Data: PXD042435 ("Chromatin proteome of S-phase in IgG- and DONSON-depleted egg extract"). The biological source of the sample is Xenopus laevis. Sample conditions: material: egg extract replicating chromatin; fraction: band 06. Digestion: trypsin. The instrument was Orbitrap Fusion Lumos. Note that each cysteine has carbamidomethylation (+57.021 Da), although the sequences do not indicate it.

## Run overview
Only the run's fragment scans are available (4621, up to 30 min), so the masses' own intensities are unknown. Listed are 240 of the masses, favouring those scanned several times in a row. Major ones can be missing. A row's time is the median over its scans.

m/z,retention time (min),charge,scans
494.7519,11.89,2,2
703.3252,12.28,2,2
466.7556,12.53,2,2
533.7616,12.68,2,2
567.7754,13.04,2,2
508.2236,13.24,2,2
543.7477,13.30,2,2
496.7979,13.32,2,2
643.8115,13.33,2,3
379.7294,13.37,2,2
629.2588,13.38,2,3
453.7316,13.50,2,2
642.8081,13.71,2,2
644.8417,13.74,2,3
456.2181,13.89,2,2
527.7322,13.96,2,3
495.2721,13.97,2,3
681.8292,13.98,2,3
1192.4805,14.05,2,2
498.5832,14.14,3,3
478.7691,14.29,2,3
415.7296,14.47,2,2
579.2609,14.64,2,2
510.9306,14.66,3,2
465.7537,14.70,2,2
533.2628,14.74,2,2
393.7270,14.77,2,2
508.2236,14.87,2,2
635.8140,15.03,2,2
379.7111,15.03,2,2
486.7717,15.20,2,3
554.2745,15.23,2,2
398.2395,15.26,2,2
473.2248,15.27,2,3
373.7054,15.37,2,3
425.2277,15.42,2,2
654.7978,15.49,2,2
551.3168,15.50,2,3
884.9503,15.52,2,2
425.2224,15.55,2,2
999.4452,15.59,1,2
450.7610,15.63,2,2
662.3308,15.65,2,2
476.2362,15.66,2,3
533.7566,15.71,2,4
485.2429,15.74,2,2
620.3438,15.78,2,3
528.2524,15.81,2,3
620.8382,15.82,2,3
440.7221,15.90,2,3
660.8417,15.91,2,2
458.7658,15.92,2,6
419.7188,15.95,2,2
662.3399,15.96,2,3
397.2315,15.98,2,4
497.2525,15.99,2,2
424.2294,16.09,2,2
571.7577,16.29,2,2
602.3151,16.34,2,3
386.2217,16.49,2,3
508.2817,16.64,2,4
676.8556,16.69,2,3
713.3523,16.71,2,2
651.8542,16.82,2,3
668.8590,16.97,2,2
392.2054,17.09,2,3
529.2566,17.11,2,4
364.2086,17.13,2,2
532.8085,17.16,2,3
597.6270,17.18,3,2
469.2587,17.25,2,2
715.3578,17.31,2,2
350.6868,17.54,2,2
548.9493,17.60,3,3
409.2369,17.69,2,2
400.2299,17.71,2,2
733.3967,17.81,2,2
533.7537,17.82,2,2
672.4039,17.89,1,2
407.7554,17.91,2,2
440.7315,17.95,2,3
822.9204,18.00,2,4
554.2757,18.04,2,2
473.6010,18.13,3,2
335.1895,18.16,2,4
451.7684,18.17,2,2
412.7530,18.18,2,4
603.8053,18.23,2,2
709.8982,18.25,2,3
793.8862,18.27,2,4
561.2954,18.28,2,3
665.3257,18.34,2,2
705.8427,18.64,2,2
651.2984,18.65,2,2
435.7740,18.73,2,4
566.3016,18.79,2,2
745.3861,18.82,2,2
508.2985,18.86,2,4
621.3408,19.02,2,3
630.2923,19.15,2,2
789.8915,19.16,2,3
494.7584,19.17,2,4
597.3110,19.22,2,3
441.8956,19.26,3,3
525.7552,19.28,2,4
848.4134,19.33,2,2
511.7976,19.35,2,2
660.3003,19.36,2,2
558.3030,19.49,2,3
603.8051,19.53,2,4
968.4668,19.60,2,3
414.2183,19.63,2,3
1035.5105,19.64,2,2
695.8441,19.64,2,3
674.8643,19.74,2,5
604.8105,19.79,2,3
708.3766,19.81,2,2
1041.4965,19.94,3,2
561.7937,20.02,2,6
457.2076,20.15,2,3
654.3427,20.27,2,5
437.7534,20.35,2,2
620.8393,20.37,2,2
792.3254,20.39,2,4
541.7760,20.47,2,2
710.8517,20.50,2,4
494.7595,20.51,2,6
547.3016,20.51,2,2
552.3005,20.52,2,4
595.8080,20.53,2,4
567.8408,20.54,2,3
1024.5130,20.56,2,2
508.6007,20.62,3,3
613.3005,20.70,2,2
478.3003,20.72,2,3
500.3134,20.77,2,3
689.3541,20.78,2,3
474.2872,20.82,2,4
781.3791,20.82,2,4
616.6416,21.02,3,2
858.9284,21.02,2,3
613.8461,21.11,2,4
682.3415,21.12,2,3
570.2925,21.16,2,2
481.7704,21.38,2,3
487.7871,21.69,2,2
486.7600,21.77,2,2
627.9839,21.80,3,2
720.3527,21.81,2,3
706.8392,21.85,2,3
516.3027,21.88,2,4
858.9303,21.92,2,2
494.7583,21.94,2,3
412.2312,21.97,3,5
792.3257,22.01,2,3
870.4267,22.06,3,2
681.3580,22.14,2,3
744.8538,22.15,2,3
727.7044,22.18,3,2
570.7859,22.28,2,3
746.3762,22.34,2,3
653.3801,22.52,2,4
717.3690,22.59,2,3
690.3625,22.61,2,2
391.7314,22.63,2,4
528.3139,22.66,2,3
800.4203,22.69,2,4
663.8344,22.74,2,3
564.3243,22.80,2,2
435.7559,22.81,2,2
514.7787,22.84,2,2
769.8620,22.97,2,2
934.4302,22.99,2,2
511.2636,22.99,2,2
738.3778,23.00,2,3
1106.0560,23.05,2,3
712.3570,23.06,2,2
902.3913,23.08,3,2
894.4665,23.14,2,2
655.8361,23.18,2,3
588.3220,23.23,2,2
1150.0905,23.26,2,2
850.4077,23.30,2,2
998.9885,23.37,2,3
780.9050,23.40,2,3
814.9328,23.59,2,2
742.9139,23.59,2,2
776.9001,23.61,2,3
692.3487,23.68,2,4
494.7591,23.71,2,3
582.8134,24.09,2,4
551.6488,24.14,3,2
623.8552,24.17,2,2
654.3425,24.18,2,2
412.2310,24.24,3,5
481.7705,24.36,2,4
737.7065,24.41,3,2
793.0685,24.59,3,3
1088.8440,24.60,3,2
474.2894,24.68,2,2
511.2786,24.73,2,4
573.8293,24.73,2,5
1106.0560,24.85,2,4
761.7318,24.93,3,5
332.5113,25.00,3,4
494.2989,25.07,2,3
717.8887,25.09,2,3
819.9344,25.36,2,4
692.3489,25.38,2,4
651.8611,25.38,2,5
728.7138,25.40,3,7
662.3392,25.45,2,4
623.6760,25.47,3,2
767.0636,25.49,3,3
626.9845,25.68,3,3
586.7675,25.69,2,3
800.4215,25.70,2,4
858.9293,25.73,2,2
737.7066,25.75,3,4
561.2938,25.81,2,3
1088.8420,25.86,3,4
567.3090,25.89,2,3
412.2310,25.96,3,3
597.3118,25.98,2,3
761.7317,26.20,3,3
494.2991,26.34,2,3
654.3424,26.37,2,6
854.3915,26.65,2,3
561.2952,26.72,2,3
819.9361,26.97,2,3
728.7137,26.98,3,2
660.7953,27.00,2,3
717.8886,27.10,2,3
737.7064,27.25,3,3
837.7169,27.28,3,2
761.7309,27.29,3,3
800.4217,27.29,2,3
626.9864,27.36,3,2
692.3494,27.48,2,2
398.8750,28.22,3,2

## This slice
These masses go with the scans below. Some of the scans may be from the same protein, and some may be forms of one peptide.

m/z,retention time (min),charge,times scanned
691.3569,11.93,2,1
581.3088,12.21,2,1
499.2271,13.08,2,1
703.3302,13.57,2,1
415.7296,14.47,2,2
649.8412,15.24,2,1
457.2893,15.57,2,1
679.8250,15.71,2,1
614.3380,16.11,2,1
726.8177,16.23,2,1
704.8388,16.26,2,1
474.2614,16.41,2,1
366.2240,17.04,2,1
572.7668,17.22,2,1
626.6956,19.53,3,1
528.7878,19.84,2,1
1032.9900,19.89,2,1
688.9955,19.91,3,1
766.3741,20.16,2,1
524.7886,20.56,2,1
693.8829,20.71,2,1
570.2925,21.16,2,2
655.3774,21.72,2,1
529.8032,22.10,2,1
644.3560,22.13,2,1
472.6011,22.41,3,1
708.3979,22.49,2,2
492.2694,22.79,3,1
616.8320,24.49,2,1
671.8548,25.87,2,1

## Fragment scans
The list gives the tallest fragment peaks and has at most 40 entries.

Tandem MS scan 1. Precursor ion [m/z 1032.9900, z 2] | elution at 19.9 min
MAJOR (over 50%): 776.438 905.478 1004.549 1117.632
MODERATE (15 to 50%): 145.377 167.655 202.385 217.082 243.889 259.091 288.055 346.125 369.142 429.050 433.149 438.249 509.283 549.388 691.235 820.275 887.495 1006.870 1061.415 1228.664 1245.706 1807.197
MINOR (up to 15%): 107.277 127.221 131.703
Ranking: {"DTSEEEEQLVEPVAAHGPK": "confident, 99%"}
From: 26S proteasome non-ATPase regulatory subunit 1 (psmd1.S, Q498L1)
Fragment assignments:
m/z 217.082: b2
m/z 259.091: internal EE
m/z 346.125: internal SEE
m/z 433.149: b4
m/z 438.249: y4
m/z 509.283: y5
m/z 691.235: b6
m/z 776.438: y8
m/z 820.275: b7
m/z 905.478: y9
m/z 1004.549: y10
m/z 1061.415: b9
m/z 1117.632: y11
m/z 1228.664: y12-NH3
m/z 1245.706: y12

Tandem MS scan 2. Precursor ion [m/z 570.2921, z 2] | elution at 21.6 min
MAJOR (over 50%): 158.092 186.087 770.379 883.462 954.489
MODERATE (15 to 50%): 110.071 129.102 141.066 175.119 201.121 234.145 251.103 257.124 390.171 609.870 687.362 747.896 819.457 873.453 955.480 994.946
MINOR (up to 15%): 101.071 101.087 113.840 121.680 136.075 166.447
Ranking: {"NAAIM(ox)EIFSK": "fairly confident, 90%"}
From: LIM domain and actin binding 1 L homeolog (lima1.L, Q5XH65)
Fragment assignments:
m/z 129.102: y1-H2O
m/z 158.092: a2
m/z 186.087: b2
m/z 234.145: y2
m/z 257.124: b3
m/z 390.171: internal IM(ox)E
m/z 770.379: y6
m/z 819.457: y7-CH4SO
m/z 883.462: y7
m/z 954.489: y8

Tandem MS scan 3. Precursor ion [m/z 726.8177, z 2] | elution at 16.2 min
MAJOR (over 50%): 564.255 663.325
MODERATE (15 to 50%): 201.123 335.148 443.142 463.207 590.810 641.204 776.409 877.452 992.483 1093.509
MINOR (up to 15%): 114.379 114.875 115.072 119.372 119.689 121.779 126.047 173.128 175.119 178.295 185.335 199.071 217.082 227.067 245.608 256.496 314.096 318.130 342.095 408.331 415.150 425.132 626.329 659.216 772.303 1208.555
Ranking: {"EDDTDTLVTQCR": "confident, 99%"}
From: Anillin (XELAEV_18022865mg, A0A974HNK3)
Fragment assignments:
m/z 173.128: internal VT-CO
m/z 175.119: y1
m/z 201.123: internal VT
m/z 217.082: a2
m/z 227.067: b2-H2O
m/z 318.130: internal TDT
m/z 335.148: y2
m/z 342.095: b3-H2O
m/z 443.142: b4-H2O
m/z 463.207: y3
m/z 564.255: y4
m/z 659.216: b6-H2O
m/z 663.325: y5
m/z 772.303: b7-H2O
m/z 776.409: y6
m/z 877.452: y7
m/z 992.483: y8
m/z 1208.555: y10

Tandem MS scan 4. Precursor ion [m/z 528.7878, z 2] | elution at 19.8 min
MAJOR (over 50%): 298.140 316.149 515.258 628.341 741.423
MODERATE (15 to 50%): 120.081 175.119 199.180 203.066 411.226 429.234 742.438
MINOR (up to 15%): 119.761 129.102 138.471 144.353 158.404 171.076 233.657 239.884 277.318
Ranking: {"DSLILPQDR": "confident, 99%"}
From: Inner nuclear membrane protein Man1 (lemd3.S, A0A8J1MNV7)
Fragment assignments:
m/z 175.119: y1
m/z 203.066: b2
m/z 298.140: b3-H2O
m/z 316.149: b3
m/z 411.226: b4-H2O
m/z 429.234: b4
m/z 515.258: y4
m/z 628.341: y5
m/z 741.423: y6

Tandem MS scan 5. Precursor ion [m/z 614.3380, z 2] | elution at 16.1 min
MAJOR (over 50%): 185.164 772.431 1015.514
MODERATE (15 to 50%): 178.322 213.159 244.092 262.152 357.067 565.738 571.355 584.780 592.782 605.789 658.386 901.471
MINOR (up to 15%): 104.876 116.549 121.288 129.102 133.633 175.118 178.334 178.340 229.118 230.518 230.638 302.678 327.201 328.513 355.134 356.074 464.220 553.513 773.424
Ranking: {"IVNENSPVISR": "confident, 99%"}
From: LIM domain and actin binding 1 L homeolog (lima1.L, Q5XH65)
Fragment assignments:
m/z 175.118: y1
m/z 185.164: a2
m/z 213.159: b2
m/z 244.092: internal NE
m/z 262.152: y2
m/z 327.201: b3
m/z 571.355: y5
m/z 658.386: y6
m/z 772.431: y7
m/z 901.471: y8
m/z 1015.514: y9

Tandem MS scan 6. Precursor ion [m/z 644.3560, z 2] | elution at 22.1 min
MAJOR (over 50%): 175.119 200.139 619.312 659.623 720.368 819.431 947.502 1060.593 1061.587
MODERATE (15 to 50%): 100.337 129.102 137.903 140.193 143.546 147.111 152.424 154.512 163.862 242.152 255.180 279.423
Ranking: {"QVLQVTPFAER": "confident, 98%"}
From: Vitellogenin-A2 (P18709)
Fragment assignments:
m/z 175.119: y1
m/z 200.139: a2
m/z 242.152: internal LQ
m/z 619.312: y5
m/z 720.368: y6
m/z 819.431: y7
m/z 947.502: y8
m/z 1060.593: y9

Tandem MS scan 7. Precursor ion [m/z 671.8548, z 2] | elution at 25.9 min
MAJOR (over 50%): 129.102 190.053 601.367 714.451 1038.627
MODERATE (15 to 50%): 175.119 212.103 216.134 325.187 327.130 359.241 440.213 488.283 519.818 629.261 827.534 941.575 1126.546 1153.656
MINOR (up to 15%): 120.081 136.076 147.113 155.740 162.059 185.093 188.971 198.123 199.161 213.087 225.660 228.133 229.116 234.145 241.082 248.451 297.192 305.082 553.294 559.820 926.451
Ranking: {"(ac)-M(ox)DPNILIEALR": "confident, 99%"}
From: Importin 7 L homeolog (ipo7.L, O42480)
Fragment assignments:
m/z 162.059: a1
m/z 175.119: y1
m/z 185.093: internal DP-CO
m/z 190.053: b1
m/z 212.103: internal PN
m/z 213.087: internal DP
m/z 228.133: internal NI
m/z 241.082: b2-CH4SO
m/z 305.082: b2
m/z 325.187: internal PNI
m/z 327.130: internal DPN
m/z 359.241: y3
m/z 440.213: internal DPNI
m/z 488.283: y4
m/z 519.818: y9 2+
m/z 601.367: y5
m/z 629.261: b5
m/z 714.451: y6
m/z 827.534: y7
m/z 941.575: y8
m/z 1038.627: y9
m/z 1153.656: y10

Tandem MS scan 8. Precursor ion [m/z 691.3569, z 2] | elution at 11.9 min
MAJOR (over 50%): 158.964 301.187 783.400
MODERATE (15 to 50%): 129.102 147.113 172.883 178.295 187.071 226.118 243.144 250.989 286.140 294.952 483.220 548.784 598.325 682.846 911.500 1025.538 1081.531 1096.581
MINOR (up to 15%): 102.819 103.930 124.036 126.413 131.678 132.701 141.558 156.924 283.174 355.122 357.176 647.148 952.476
Ranking: {"GEVANKPQQEPGK": "confident, 99%"}
From: LIM domain and actin binding 1 L homeolog (lima1.L, Q5XH65)
Fragment assignments:
m/z 129.102: y1-H2O
m/z 147.113: y1
m/z 187.071: b2
m/z 226.118: internal PQ
m/z 243.144: internal NK
m/z 283.174: y3-H2O
m/z 286.140: b3
m/z 301.187: y3
m/z 357.176: b4
m/z 483.220: internal PQQE
m/z 548.784: y10 2+
m/z 598.325: y11 2+
m/z 682.846: p-NH3 2+
m/z 783.400: y7
m/z 911.500: y8
m/z 952.476: b9
m/z 1025.538: y9
m/z 1081.531: b10
m/z 1096.581: y10

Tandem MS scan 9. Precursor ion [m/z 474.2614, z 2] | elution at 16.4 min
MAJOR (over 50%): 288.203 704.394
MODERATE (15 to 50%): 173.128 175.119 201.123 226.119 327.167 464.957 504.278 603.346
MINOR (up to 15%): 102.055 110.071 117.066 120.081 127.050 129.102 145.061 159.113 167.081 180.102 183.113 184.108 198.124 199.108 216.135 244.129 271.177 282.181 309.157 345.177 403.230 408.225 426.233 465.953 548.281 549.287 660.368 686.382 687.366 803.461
Ranking: {"GSVTVTDIR": "confident, 99%"}
From: Anillin (XELAEV_18022865mg, A0A974HNK3)
Fragment assignments:
m/z 117.066: a2
m/z 127.050: b2-H2O
m/z 145.061: b2
m/z 173.128: internal VT-CO
m/z 175.119: y1
m/z 183.113: internal VT-H2O
m/z 201.123: internal VT
m/z 216.135: a3
m/z 226.119: b3-H2O
m/z 244.129: b3
m/z 271.177: y2-NH3
m/z 288.203: y2
m/z 327.167: b4-H2O
m/z 345.177: b4
m/z 403.230: y3
m/z 426.233: b5-H2O
m/z 504.278: y4
m/z 603.346: y5
m/z 686.382: y6-H2O
m/z 687.366: y6-NH3
m/z 704.394: y6
m/z 803.461: y7

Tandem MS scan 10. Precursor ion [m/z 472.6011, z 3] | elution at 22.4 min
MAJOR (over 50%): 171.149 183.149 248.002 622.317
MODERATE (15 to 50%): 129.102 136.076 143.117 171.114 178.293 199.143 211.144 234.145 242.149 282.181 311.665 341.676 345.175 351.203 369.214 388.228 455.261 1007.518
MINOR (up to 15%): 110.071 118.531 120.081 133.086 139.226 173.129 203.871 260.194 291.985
Ranking: {"VVPIASLNPYQSK": "fairly confident, 90%"}
From: Replication protein A 70 kDa DNA-binding subunit (rpa1, Q01588)
Fragment assignments:
m/z 129.102: y1-H2O
m/z 136.076: imm Y
m/z 171.149: a2
m/z 199.143: b2
m/z 234.145: y2
m/z 282.181: internal PIA
m/z 311.665: y5 2+
m/z 345.175: y3-NH3
m/z 369.214: internal PIAS
m/z 622.317: y5
m/z 1007.518: y9

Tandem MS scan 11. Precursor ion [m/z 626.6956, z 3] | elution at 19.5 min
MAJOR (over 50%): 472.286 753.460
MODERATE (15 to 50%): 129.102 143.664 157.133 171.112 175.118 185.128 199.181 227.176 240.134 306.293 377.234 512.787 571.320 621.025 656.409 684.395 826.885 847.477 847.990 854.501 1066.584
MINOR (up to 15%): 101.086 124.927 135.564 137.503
Ranking: {"IAEKEIKPDTPAIPSIR": "confident, 99%"}
From: Anillin (XELAEV_18022865mg, A0A974HNK3)
Fragment assignments:
m/z 157.133: a2
m/z 175.118: y1
m/z 185.128: b2
m/z 377.234: y7 2+
m/z 472.286: y4
m/z 512.787: b9 2+
m/z 621.025: p-NH3 3+
m/z 656.409: y6
m/z 684.395: b6
m/z 753.460: y7
m/z 847.477: y15 2+
m/z 854.501: y8
m/z 1066.584: y10

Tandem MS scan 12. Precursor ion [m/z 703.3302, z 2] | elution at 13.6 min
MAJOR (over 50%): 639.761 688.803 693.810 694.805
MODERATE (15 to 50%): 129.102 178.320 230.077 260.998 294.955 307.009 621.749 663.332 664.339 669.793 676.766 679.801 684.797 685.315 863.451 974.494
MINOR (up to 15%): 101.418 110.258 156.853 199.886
Ranking: {"DNANQSLSQAETK": "fairly confident, 90%"}
From: ADNP homeobox 2 L homeolog isoform X1 (adnp2.L, A0A8J0VF18)
Fragment assignments:
m/z 129.102: y1-H2O
m/z 230.077: b2
m/z 663.332: y6
m/z 694.805: p-NH3 2+
m/z 863.451: y8
m/z 974.494: y9-NH3

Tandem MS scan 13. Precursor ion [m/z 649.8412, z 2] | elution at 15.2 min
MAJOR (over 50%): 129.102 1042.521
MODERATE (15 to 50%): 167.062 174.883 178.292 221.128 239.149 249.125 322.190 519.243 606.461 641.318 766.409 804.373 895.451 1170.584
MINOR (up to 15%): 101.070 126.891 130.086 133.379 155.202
Ranking: unassigned

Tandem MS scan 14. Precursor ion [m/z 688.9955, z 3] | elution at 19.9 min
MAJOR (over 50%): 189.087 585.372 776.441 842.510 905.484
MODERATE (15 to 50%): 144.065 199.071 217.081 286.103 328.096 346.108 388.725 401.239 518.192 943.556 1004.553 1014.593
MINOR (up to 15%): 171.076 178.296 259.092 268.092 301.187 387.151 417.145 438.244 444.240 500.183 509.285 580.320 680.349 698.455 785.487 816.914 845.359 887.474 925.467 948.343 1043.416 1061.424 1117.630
The same neutral mass as scan 1, in a different charge state and at about the same time. Recurring here: that scan's b2, b9, y4, y5, y8, y9, y10 and y11.
Ranking: {"DTSEEEEQLVEPVAAHGPK": "confident, 99%"}
From: 26S proteasome non-ATPase regulatory subunit 1 (psmd1.S, Q498L1)
Fragment assignments:
m/z 189.087: a2
m/z 199.071: b2-H2O
m/z 217.081: b2
m/z 259.092: internal EE
m/z 286.103: b3-H2O
m/z 301.187: y3
m/z 387.151: internal EEQ
m/z 388.725: y8 2+
m/z 438.244: y4
m/z 444.240: y9-H2O 2+
m/z 509.285: y5
m/z 580.320: y6
m/z 776.441: y8
m/z 816.914: y15 2+
m/z 887.474: y9-H2O
m/z 905.484: y9
m/z 948.343: b8
m/z 1004.553: y10
m/z 1043.416: b9-H2O
m/z 1061.424: b9
m/z 1117.630: y11
Likely also present: ESM(ox)ATGSIPITVR, charge 2, m/z 689.36; its peaks: y5 585.372, y6 698.455, y7 785.487, y8 842.510, y9 943.556, y10 1014.593

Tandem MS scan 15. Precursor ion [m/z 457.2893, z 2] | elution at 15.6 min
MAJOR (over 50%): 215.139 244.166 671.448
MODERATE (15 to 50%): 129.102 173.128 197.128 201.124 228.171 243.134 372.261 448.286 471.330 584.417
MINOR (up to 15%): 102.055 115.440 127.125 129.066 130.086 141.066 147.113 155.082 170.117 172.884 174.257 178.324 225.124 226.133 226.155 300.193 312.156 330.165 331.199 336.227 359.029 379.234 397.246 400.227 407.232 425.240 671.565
Ranking: {"ELSLVKPK": "confident, 99%"}
From: LIM domain and actin binding 1 L homeolog (lima1.L, Q5XH65)
Fragment assignments:
m/z 102.055: a1
m/z 129.102: y1-H2O
m/z 130.086: y1-NH3
m/z 147.113: y1
m/z 173.128: internal LS-CO
m/z 201.124: internal LS
m/z 215.139: a2
m/z 225.124: b2-H2O
m/z 226.155: y2-H2O
m/z 228.171: internal VK
m/z 243.134: b2
m/z 244.166: y2
m/z 300.193: internal SLV
m/z 312.156: b3-H2O
m/z 330.165: b3
m/z 336.227: y6 2+
m/z 372.261: y3
m/z 425.240: b4-H2O
m/z 448.286: p-H2O 2+
m/z 471.330: y4
m/z 584.417: y5
m/z 671.448: y6

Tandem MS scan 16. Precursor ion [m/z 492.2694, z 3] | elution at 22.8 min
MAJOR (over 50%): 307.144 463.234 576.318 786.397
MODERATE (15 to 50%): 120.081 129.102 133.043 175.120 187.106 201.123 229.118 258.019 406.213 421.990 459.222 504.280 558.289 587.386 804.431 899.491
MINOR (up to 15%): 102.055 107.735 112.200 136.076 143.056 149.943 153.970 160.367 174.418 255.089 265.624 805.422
Ranking: {"NKDTVLDIIGVCK": "confident, 99%"}
From: Replication protein A 70 kDa DNA-binding subunit (rpa1, Q01588)
Fragment assignments:
m/z 129.102: y1-H2O
m/z 133.043: imm C(cam)
m/z 201.123: internal TV
m/z 229.118: internal LD
m/z 307.144: y2
m/z 406.213: y3
m/z 459.222: b4
m/z 463.234: y4
m/z 558.289: b5
m/z 576.318: y5
m/z 786.397: b7
m/z 804.431: y7
m/z 899.491: b8

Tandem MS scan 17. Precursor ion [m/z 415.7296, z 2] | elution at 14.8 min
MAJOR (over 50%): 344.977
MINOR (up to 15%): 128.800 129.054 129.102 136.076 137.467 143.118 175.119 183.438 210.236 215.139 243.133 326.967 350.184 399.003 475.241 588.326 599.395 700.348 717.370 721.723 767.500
Ranking: unidentified

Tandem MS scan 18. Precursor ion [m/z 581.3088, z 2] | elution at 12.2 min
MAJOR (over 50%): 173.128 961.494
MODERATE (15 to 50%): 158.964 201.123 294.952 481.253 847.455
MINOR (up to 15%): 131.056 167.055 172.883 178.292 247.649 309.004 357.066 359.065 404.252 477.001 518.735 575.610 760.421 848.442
Ranking: {"TVNSLQDKEK": "fairly confident, 90%"}
From: LIM domain and actin binding 1 L homeolog (lima1.L, Q5XH65)
Fragment assignments:
m/z 173.128: a2
m/z 201.123: b2
m/z 404.252: y3
m/z 481.253: y8 2+
m/z 760.421: y6
m/z 847.455: y7
m/z 961.494: y8

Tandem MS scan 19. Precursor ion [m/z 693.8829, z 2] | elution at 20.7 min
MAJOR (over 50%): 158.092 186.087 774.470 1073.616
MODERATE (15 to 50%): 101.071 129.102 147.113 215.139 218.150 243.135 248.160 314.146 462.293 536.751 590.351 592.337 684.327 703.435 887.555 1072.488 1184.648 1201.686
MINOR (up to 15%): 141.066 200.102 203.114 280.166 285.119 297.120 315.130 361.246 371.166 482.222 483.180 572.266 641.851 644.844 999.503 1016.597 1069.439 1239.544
Ranking: {"NAQGELALQTITK": "confident, 99%"}
From: Anillin (XELAEV_18022865mg, A0A974HNK3)
Fragment assignments:
m/z 101.071: imm Q
m/z 129.102: y1-H2O
m/z 147.113: y1
m/z 158.092: a2
m/z 186.087: b2
m/z 200.102: internal AQ
m/z 215.139: internal TI
m/z 243.135: internal EL
m/z 248.160: y2
m/z 297.120: b3-NH3
m/z 314.146: b3
m/z 315.130: internal QGE
m/z 361.246: y3
m/z 371.166: b4
m/z 462.293: y4
m/z 483.180: b5-NH3
m/z 590.351: y5
m/z 592.337: y11-H2O 2+
m/z 684.327: b7
m/z 703.435: y6
m/z 774.470: y7
m/z 887.555: y8
m/z 1016.597: y9
m/z 1073.616: y10
m/z 1184.648: y11-NH3
m/z 1201.686: y11

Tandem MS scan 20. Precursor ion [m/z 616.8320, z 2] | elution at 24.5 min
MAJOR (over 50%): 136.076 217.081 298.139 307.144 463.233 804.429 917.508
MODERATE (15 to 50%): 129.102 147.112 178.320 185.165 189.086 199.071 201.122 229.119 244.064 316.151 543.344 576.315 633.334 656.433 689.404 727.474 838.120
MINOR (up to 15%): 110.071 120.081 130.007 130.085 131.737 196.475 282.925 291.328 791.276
Compared with scan 16, the neutral mass is about 242.14 Da lighter. Recurring here: that scan's y2, y4, y5 and y7. Moved by the same mass: that scan's b4 to 217.081 (b2 here), b5 to 316.151 (b3 here).
Ranking: {"DTVLDIIGVCK": "confident, 99%"}
From: Replication protein A 70 kDa DNA-binding subunit (rpa1, Q01588)
Fragment assignments:
m/z 129.102: y1-H2O
m/z 130.085: y1-NH3
m/z 147.112: y1
m/z 189.086: a2
m/z 199.071: b2-H2O
m/z 201.122: internal TV
m/z 217.081: b2
m/z 229.119: internal LD
m/z 298.139: b3-H2O
m/z 307.144: y2
m/z 316.151: b3
m/z 463.233: y4
m/z 576.315: y5
m/z 689.404: y6
m/z 804.429: y7
m/z 917.508: y8

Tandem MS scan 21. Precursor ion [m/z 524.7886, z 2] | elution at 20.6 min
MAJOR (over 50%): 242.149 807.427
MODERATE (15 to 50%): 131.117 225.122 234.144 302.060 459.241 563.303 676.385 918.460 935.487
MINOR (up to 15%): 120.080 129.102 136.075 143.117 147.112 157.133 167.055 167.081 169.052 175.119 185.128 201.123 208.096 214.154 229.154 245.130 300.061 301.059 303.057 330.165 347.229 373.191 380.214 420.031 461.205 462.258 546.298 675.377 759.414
Ranking: {"IQMLTDISK": "confident, 99%"}
From: Anillin (XELAEV_18022865mg, A0A974HNK3)
Fragment assignments:
m/z 129.102: y1-H2O
m/z 147.112: y1
m/z 201.123: internal IS
m/z 214.154: a2
m/z 225.122: b2-NH3
m/z 234.144: y2
m/z 242.149: b2
m/z 245.130: internal ML
m/z 330.165: internal LTD
m/z 347.229: y3
m/z 373.191: b3
m/z 459.241: y8-H2O 2+
m/z 461.205: internal MLTD
m/z 462.258: y4
m/z 563.303: y5
m/z 676.385: y6
m/z 807.427: y7
m/z 918.460: y8-NH3
m/z 935.487: y8

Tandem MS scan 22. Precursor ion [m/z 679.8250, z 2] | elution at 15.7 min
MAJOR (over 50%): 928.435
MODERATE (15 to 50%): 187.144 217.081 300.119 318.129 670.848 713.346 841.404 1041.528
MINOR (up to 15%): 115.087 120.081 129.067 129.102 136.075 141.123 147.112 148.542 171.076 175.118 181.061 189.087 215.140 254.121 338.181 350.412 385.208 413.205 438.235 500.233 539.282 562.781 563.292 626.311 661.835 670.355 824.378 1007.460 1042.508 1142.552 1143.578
Ranking: {"TDTLSQSSTSGFK": "confident, 99%"}
From: Nuclear pore complex protein Nup153 (nup153.S, A0A1L8FSD4)
Fragment assignments:
m/z 120.081: imm F
m/z 129.102: y1-H2O
m/z 147.112: y1
m/z 187.144: internal TL-CO
m/z 189.087: a2
m/z 215.140: internal TL
m/z 217.081: b2
m/z 300.119: b3-H2O
m/z 318.129: b3
m/z 413.205: b4-H2O
m/z 438.235: y4
m/z 500.233: b5-H2O
m/z 539.282: y5
m/z 562.781: y11-H2O 2+
m/z 626.311: y6
m/z 713.346: y7
m/z 824.378: y8-NH3
m/z 841.404: y8
m/z 928.435: y9
m/z 1041.528: y10

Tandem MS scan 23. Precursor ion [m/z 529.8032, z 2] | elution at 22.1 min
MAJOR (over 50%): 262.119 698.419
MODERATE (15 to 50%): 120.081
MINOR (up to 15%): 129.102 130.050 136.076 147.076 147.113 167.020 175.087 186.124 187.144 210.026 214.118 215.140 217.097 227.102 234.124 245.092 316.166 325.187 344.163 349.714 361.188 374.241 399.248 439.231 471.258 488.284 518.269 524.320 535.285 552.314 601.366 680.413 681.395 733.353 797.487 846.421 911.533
Ranking: {"FNVPLNNLK": "confident, 99%"}
From: LIM domain and actin binding 1 L homeolog (lima1.L, Q5XH65)
Fragment assignments:
m/z 120.081: imm F
m/z 129.102: y1-H2O
m/z 147.113: y1
m/z 186.124: internal NV-CO
m/z 214.118: internal NV
m/z 234.124: a2
m/z 245.092: b2-NH3
m/z 262.119: b2
m/z 325.187: internal PLN
m/z 344.163: b3-NH3
m/z 349.714: y6 2+
m/z 361.188: b3
m/z 374.241: y3
m/z 399.248: y7 2+
m/z 439.231: internal PLNN
m/z 471.258: y4-NH3
m/z 488.284: y4
m/z 552.314: internal PLNNL
m/z 601.366: y5
m/z 681.395: y6-NH3
m/z 698.419: y6
m/z 797.487: y7
m/z 911.533: y8

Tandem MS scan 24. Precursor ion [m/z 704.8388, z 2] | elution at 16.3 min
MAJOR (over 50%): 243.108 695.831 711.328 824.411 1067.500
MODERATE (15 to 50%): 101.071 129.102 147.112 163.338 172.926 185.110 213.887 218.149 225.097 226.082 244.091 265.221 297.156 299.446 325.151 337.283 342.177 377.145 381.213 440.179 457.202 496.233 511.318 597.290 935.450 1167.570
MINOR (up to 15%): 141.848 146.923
Ranking: {"QNVDQLNTDYAK": "confident, 99%"}
From: Anillin (XELAEV_18022865mg, A0A974HNK3)
Fragment assignments:
m/z 101.071: a1
m/z 129.102: y1-H2O
m/z 147.112: y1
m/z 218.149: y2
m/z 225.097: b2-H2O
m/z 226.082: b2-NH3
m/z 243.108: b2
m/z 244.091: internal DQ
m/z 325.151: b3-NH3
m/z 342.177: b3
m/z 381.213: y3
m/z 440.179: b4-NH3
m/z 457.202: b4
m/z 496.233: y4
m/z 597.290: y5
m/z 695.831: p-H2O 2+
m/z 711.328: y6
m/z 824.411: y7
m/z 935.450: y8-NH3
m/z 1067.500: y9

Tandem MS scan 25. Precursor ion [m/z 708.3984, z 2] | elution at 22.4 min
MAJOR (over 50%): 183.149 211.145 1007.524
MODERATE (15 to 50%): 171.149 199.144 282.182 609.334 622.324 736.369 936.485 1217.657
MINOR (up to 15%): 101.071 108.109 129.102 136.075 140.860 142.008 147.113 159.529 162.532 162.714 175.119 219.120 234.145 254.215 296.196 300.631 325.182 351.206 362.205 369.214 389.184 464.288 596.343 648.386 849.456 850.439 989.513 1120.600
The same neutral mass as scan 10, at another charge and at about the same time. Shared peaks include scan 10's b2, y2, y5 and y9.
Ranking: {"VVPIASLNPYQSK": "confident, 99%"}
From: Replication protein A 70 kDa DNA-binding subunit (rpa1, Q01588)
Fragment assignments:
m/z 101.071: imm Q
m/z 129.102: y1-H2O
m/z 136.075: imm Y
m/z 147.113: y1
m/z 171.149: a2
m/z 183.149: internal PI-CO
m/z 199.144: b2
m/z 211.145: internal PI
m/z 234.145: y2
m/z 282.182: internal PIA
m/z 296.196: b3
m/z 362.205: y3
m/z 369.214: internal PIAS
m/z 389.184: internal PYQ
m/z 596.343: internal PIASLN
m/z 609.334: y11 2+
m/z 622.324: y5
m/z 736.369: y6
m/z 849.456: y7
m/z 936.485: y8
m/z 989.513: y9-H2O
m/z 1007.524: y9
m/z 1120.600: y10
m/z 1217.657: y11

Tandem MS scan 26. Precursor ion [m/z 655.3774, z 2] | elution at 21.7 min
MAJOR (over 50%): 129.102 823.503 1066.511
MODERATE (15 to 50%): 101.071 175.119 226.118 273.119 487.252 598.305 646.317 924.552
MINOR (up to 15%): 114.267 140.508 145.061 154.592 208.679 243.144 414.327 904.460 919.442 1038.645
Ranking: {"SGQLTPPQIQLK": "fairly confident, 90%"}
From: Vitellogenin-A2 (P18709)
Fragment assignments:
m/z 101.071: imm Q
m/z 129.102: y1-H2O
m/z 145.061: b2
m/z 273.119: b3
m/z 487.252: b5
m/z 823.503: y7
m/z 924.552: y8

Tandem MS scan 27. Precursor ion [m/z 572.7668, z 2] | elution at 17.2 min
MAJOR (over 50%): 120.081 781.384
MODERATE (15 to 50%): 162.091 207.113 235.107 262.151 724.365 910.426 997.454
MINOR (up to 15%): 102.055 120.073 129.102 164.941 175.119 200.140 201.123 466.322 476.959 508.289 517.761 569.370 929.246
Ranking: {"FSEGSEFVSR": "confident, 99%"}
From: Anillin (XELAEV_18022865mg, A0A974HNK3)
Fragment assignments:
m/z 102.055: imm E
m/z 120.081: imm F
m/z 175.119: y1
m/z 207.113: a2
m/z 235.107: b2
m/z 262.151: y2
m/z 508.289: y4
m/z 724.365: y6
m/z 781.384: y7
m/z 910.426: y8
m/z 997.454: y9

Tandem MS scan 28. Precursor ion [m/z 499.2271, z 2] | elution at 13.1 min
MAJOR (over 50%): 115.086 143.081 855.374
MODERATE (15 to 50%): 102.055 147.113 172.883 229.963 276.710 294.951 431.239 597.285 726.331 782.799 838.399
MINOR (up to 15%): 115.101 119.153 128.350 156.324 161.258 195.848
Ranking: {"AAEESSFEK": "confident, 99%"}
From: LIM domain and actin binding 1 L homeolog (lima1.L, Q5XH65)
Fragment assignments:
m/z 102.055: imm E
m/z 115.086: a2
m/z 143.081: b2
m/z 147.113: y1
m/z 597.285: y5
m/z 726.331: y6
m/z 855.374: y7

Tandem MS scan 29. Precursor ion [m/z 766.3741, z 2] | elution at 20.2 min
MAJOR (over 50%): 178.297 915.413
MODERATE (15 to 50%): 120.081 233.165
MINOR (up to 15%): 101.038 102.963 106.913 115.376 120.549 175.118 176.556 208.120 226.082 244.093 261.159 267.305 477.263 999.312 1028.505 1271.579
Ranking: {"FLENLPEEEQQR": "fairly confident, 90%"}
From: Nucleolar transcription factor 1-B (ubtf-b, P25980)
Fragment assignments:
m/z 120.081: imm F
m/z 175.118: y1
m/z 226.082: internal EN-H2O
m/z 233.165: a2
m/z 244.093: internal EN
m/z 261.159: b2
m/z 915.413: y7
m/z 1028.505: y8
m/z 1271.579: y10

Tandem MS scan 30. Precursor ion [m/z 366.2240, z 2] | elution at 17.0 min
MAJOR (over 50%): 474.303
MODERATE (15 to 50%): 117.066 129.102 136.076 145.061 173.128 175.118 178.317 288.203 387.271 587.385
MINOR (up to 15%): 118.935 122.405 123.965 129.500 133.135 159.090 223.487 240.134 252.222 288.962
Ranking: {"GSLSVLR": "confident, 98%"}
From: LIM domain and actin binding 1 L homeolog (lima1.L, Q5XH65)
Fragment assignments:
m/z 117.066: a2
m/z 145.061: b2
m/z 175.118: y1
m/z 240.134: b3-H2O
m/z 288.203: y2
m/z 387.271: y3
m/z 474.303: y4
m/z 587.385: y5

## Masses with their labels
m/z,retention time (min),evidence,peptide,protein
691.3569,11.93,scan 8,GEVANKPQQEPGK,lima1.L
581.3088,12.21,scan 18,TVNSLQDKEK,lima1.L
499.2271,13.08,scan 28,AAEESSFEK,lima1.L
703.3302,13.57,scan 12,DNANQSLSQAETK,adnp2.L
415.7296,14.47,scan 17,no label,-
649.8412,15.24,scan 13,no label,-
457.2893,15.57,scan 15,ELSLVKPK,lima1.L
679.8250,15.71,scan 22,TDTLSQSSTSGFK,nup153.S
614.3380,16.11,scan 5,IVNENSPVISR,lima1.L
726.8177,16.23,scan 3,EDDTDTLVTQCR,Anillin (A0A974HNK3)
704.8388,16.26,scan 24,QNVDQLNTDYAK,Anillin (A0A974HNK3)
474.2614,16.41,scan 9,GSVTVTDIR,Anillin (A0A974HNK3)
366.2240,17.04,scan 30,GSLSVLR,lima1.L
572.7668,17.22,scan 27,FSEGSEFVSR,Anillin (A0A974HNK3)
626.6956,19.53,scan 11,IAEKEIKPDTPAIPSIR,Anillin (A0A974HNK3)
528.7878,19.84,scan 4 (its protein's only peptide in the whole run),DSLILPQDR,lemd3.S (rests on one peptide)
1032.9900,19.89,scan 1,DTSEEEEQLVEPVAAHGPK,psmd1.S
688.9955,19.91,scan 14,DTSEEEEQLVEPVAAHGPK,psmd1.S
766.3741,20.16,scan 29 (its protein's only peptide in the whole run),FLENLPEEEQQR,ubtf-b (rests on one peptide)
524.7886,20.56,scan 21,IQMLTDISK,Anillin (A0A974HNK3)
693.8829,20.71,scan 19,NAQGELALQTITK,Anillin (A0A974HNK3)
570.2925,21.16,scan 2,NAAIM(ox)EIFSK,lima1.L
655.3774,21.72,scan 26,SGQLTPPQIQLK,Vitellogenin-A2 (P18709)
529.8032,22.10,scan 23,FNVPLNNLK,lima1.L
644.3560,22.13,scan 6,QVLQVTPFAER,Vitellogenin-A2 (P18709)
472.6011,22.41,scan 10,VVPIASLNPYQSK,rpa1
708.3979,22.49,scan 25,VVPIASLNPYQSK,rpa1
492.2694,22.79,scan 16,NKDTVLDIIGVCK,rpa1
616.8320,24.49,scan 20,DTVLDIIGVCK,rpa1
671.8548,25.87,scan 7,(ac)-M(ox)DPNILIEALR,ipo7.L

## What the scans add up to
- Scans 2, 5, 8, 15, 18, 23, 28 and 30: 8 peptides of LIM domain and actin binding 1 L homeolog (lima1.L, Q5XH65). These scans cover residues 22-39, 43-51, 66-72, 167-175, 181-193, 290-300 and 472-481 of its 708 residues.
- Scans 3, 9, 11, 19, 21, 24 and 27: 7 peptides of Anillin (XELAEV_18022865mg, A0A974HNK3). These scans cover residues 39-48, 57-73, 76-84, 210-221, 425-437, 541-549 and 800-811 of its 864 residues.
- Scans 6 and 26: 2 peptides of Vitellogenin-A2 (P18709). These scans cover residues 240-250 and 269-280 of its 1807 residues.
- Scans 10, 16, 20 and 25: 3 peptides of Replication protein A 70 kDa DNA-binding subunit (rpa1, Q01588). These scans cover residues 175-187 and 303-315 of its 609 residues.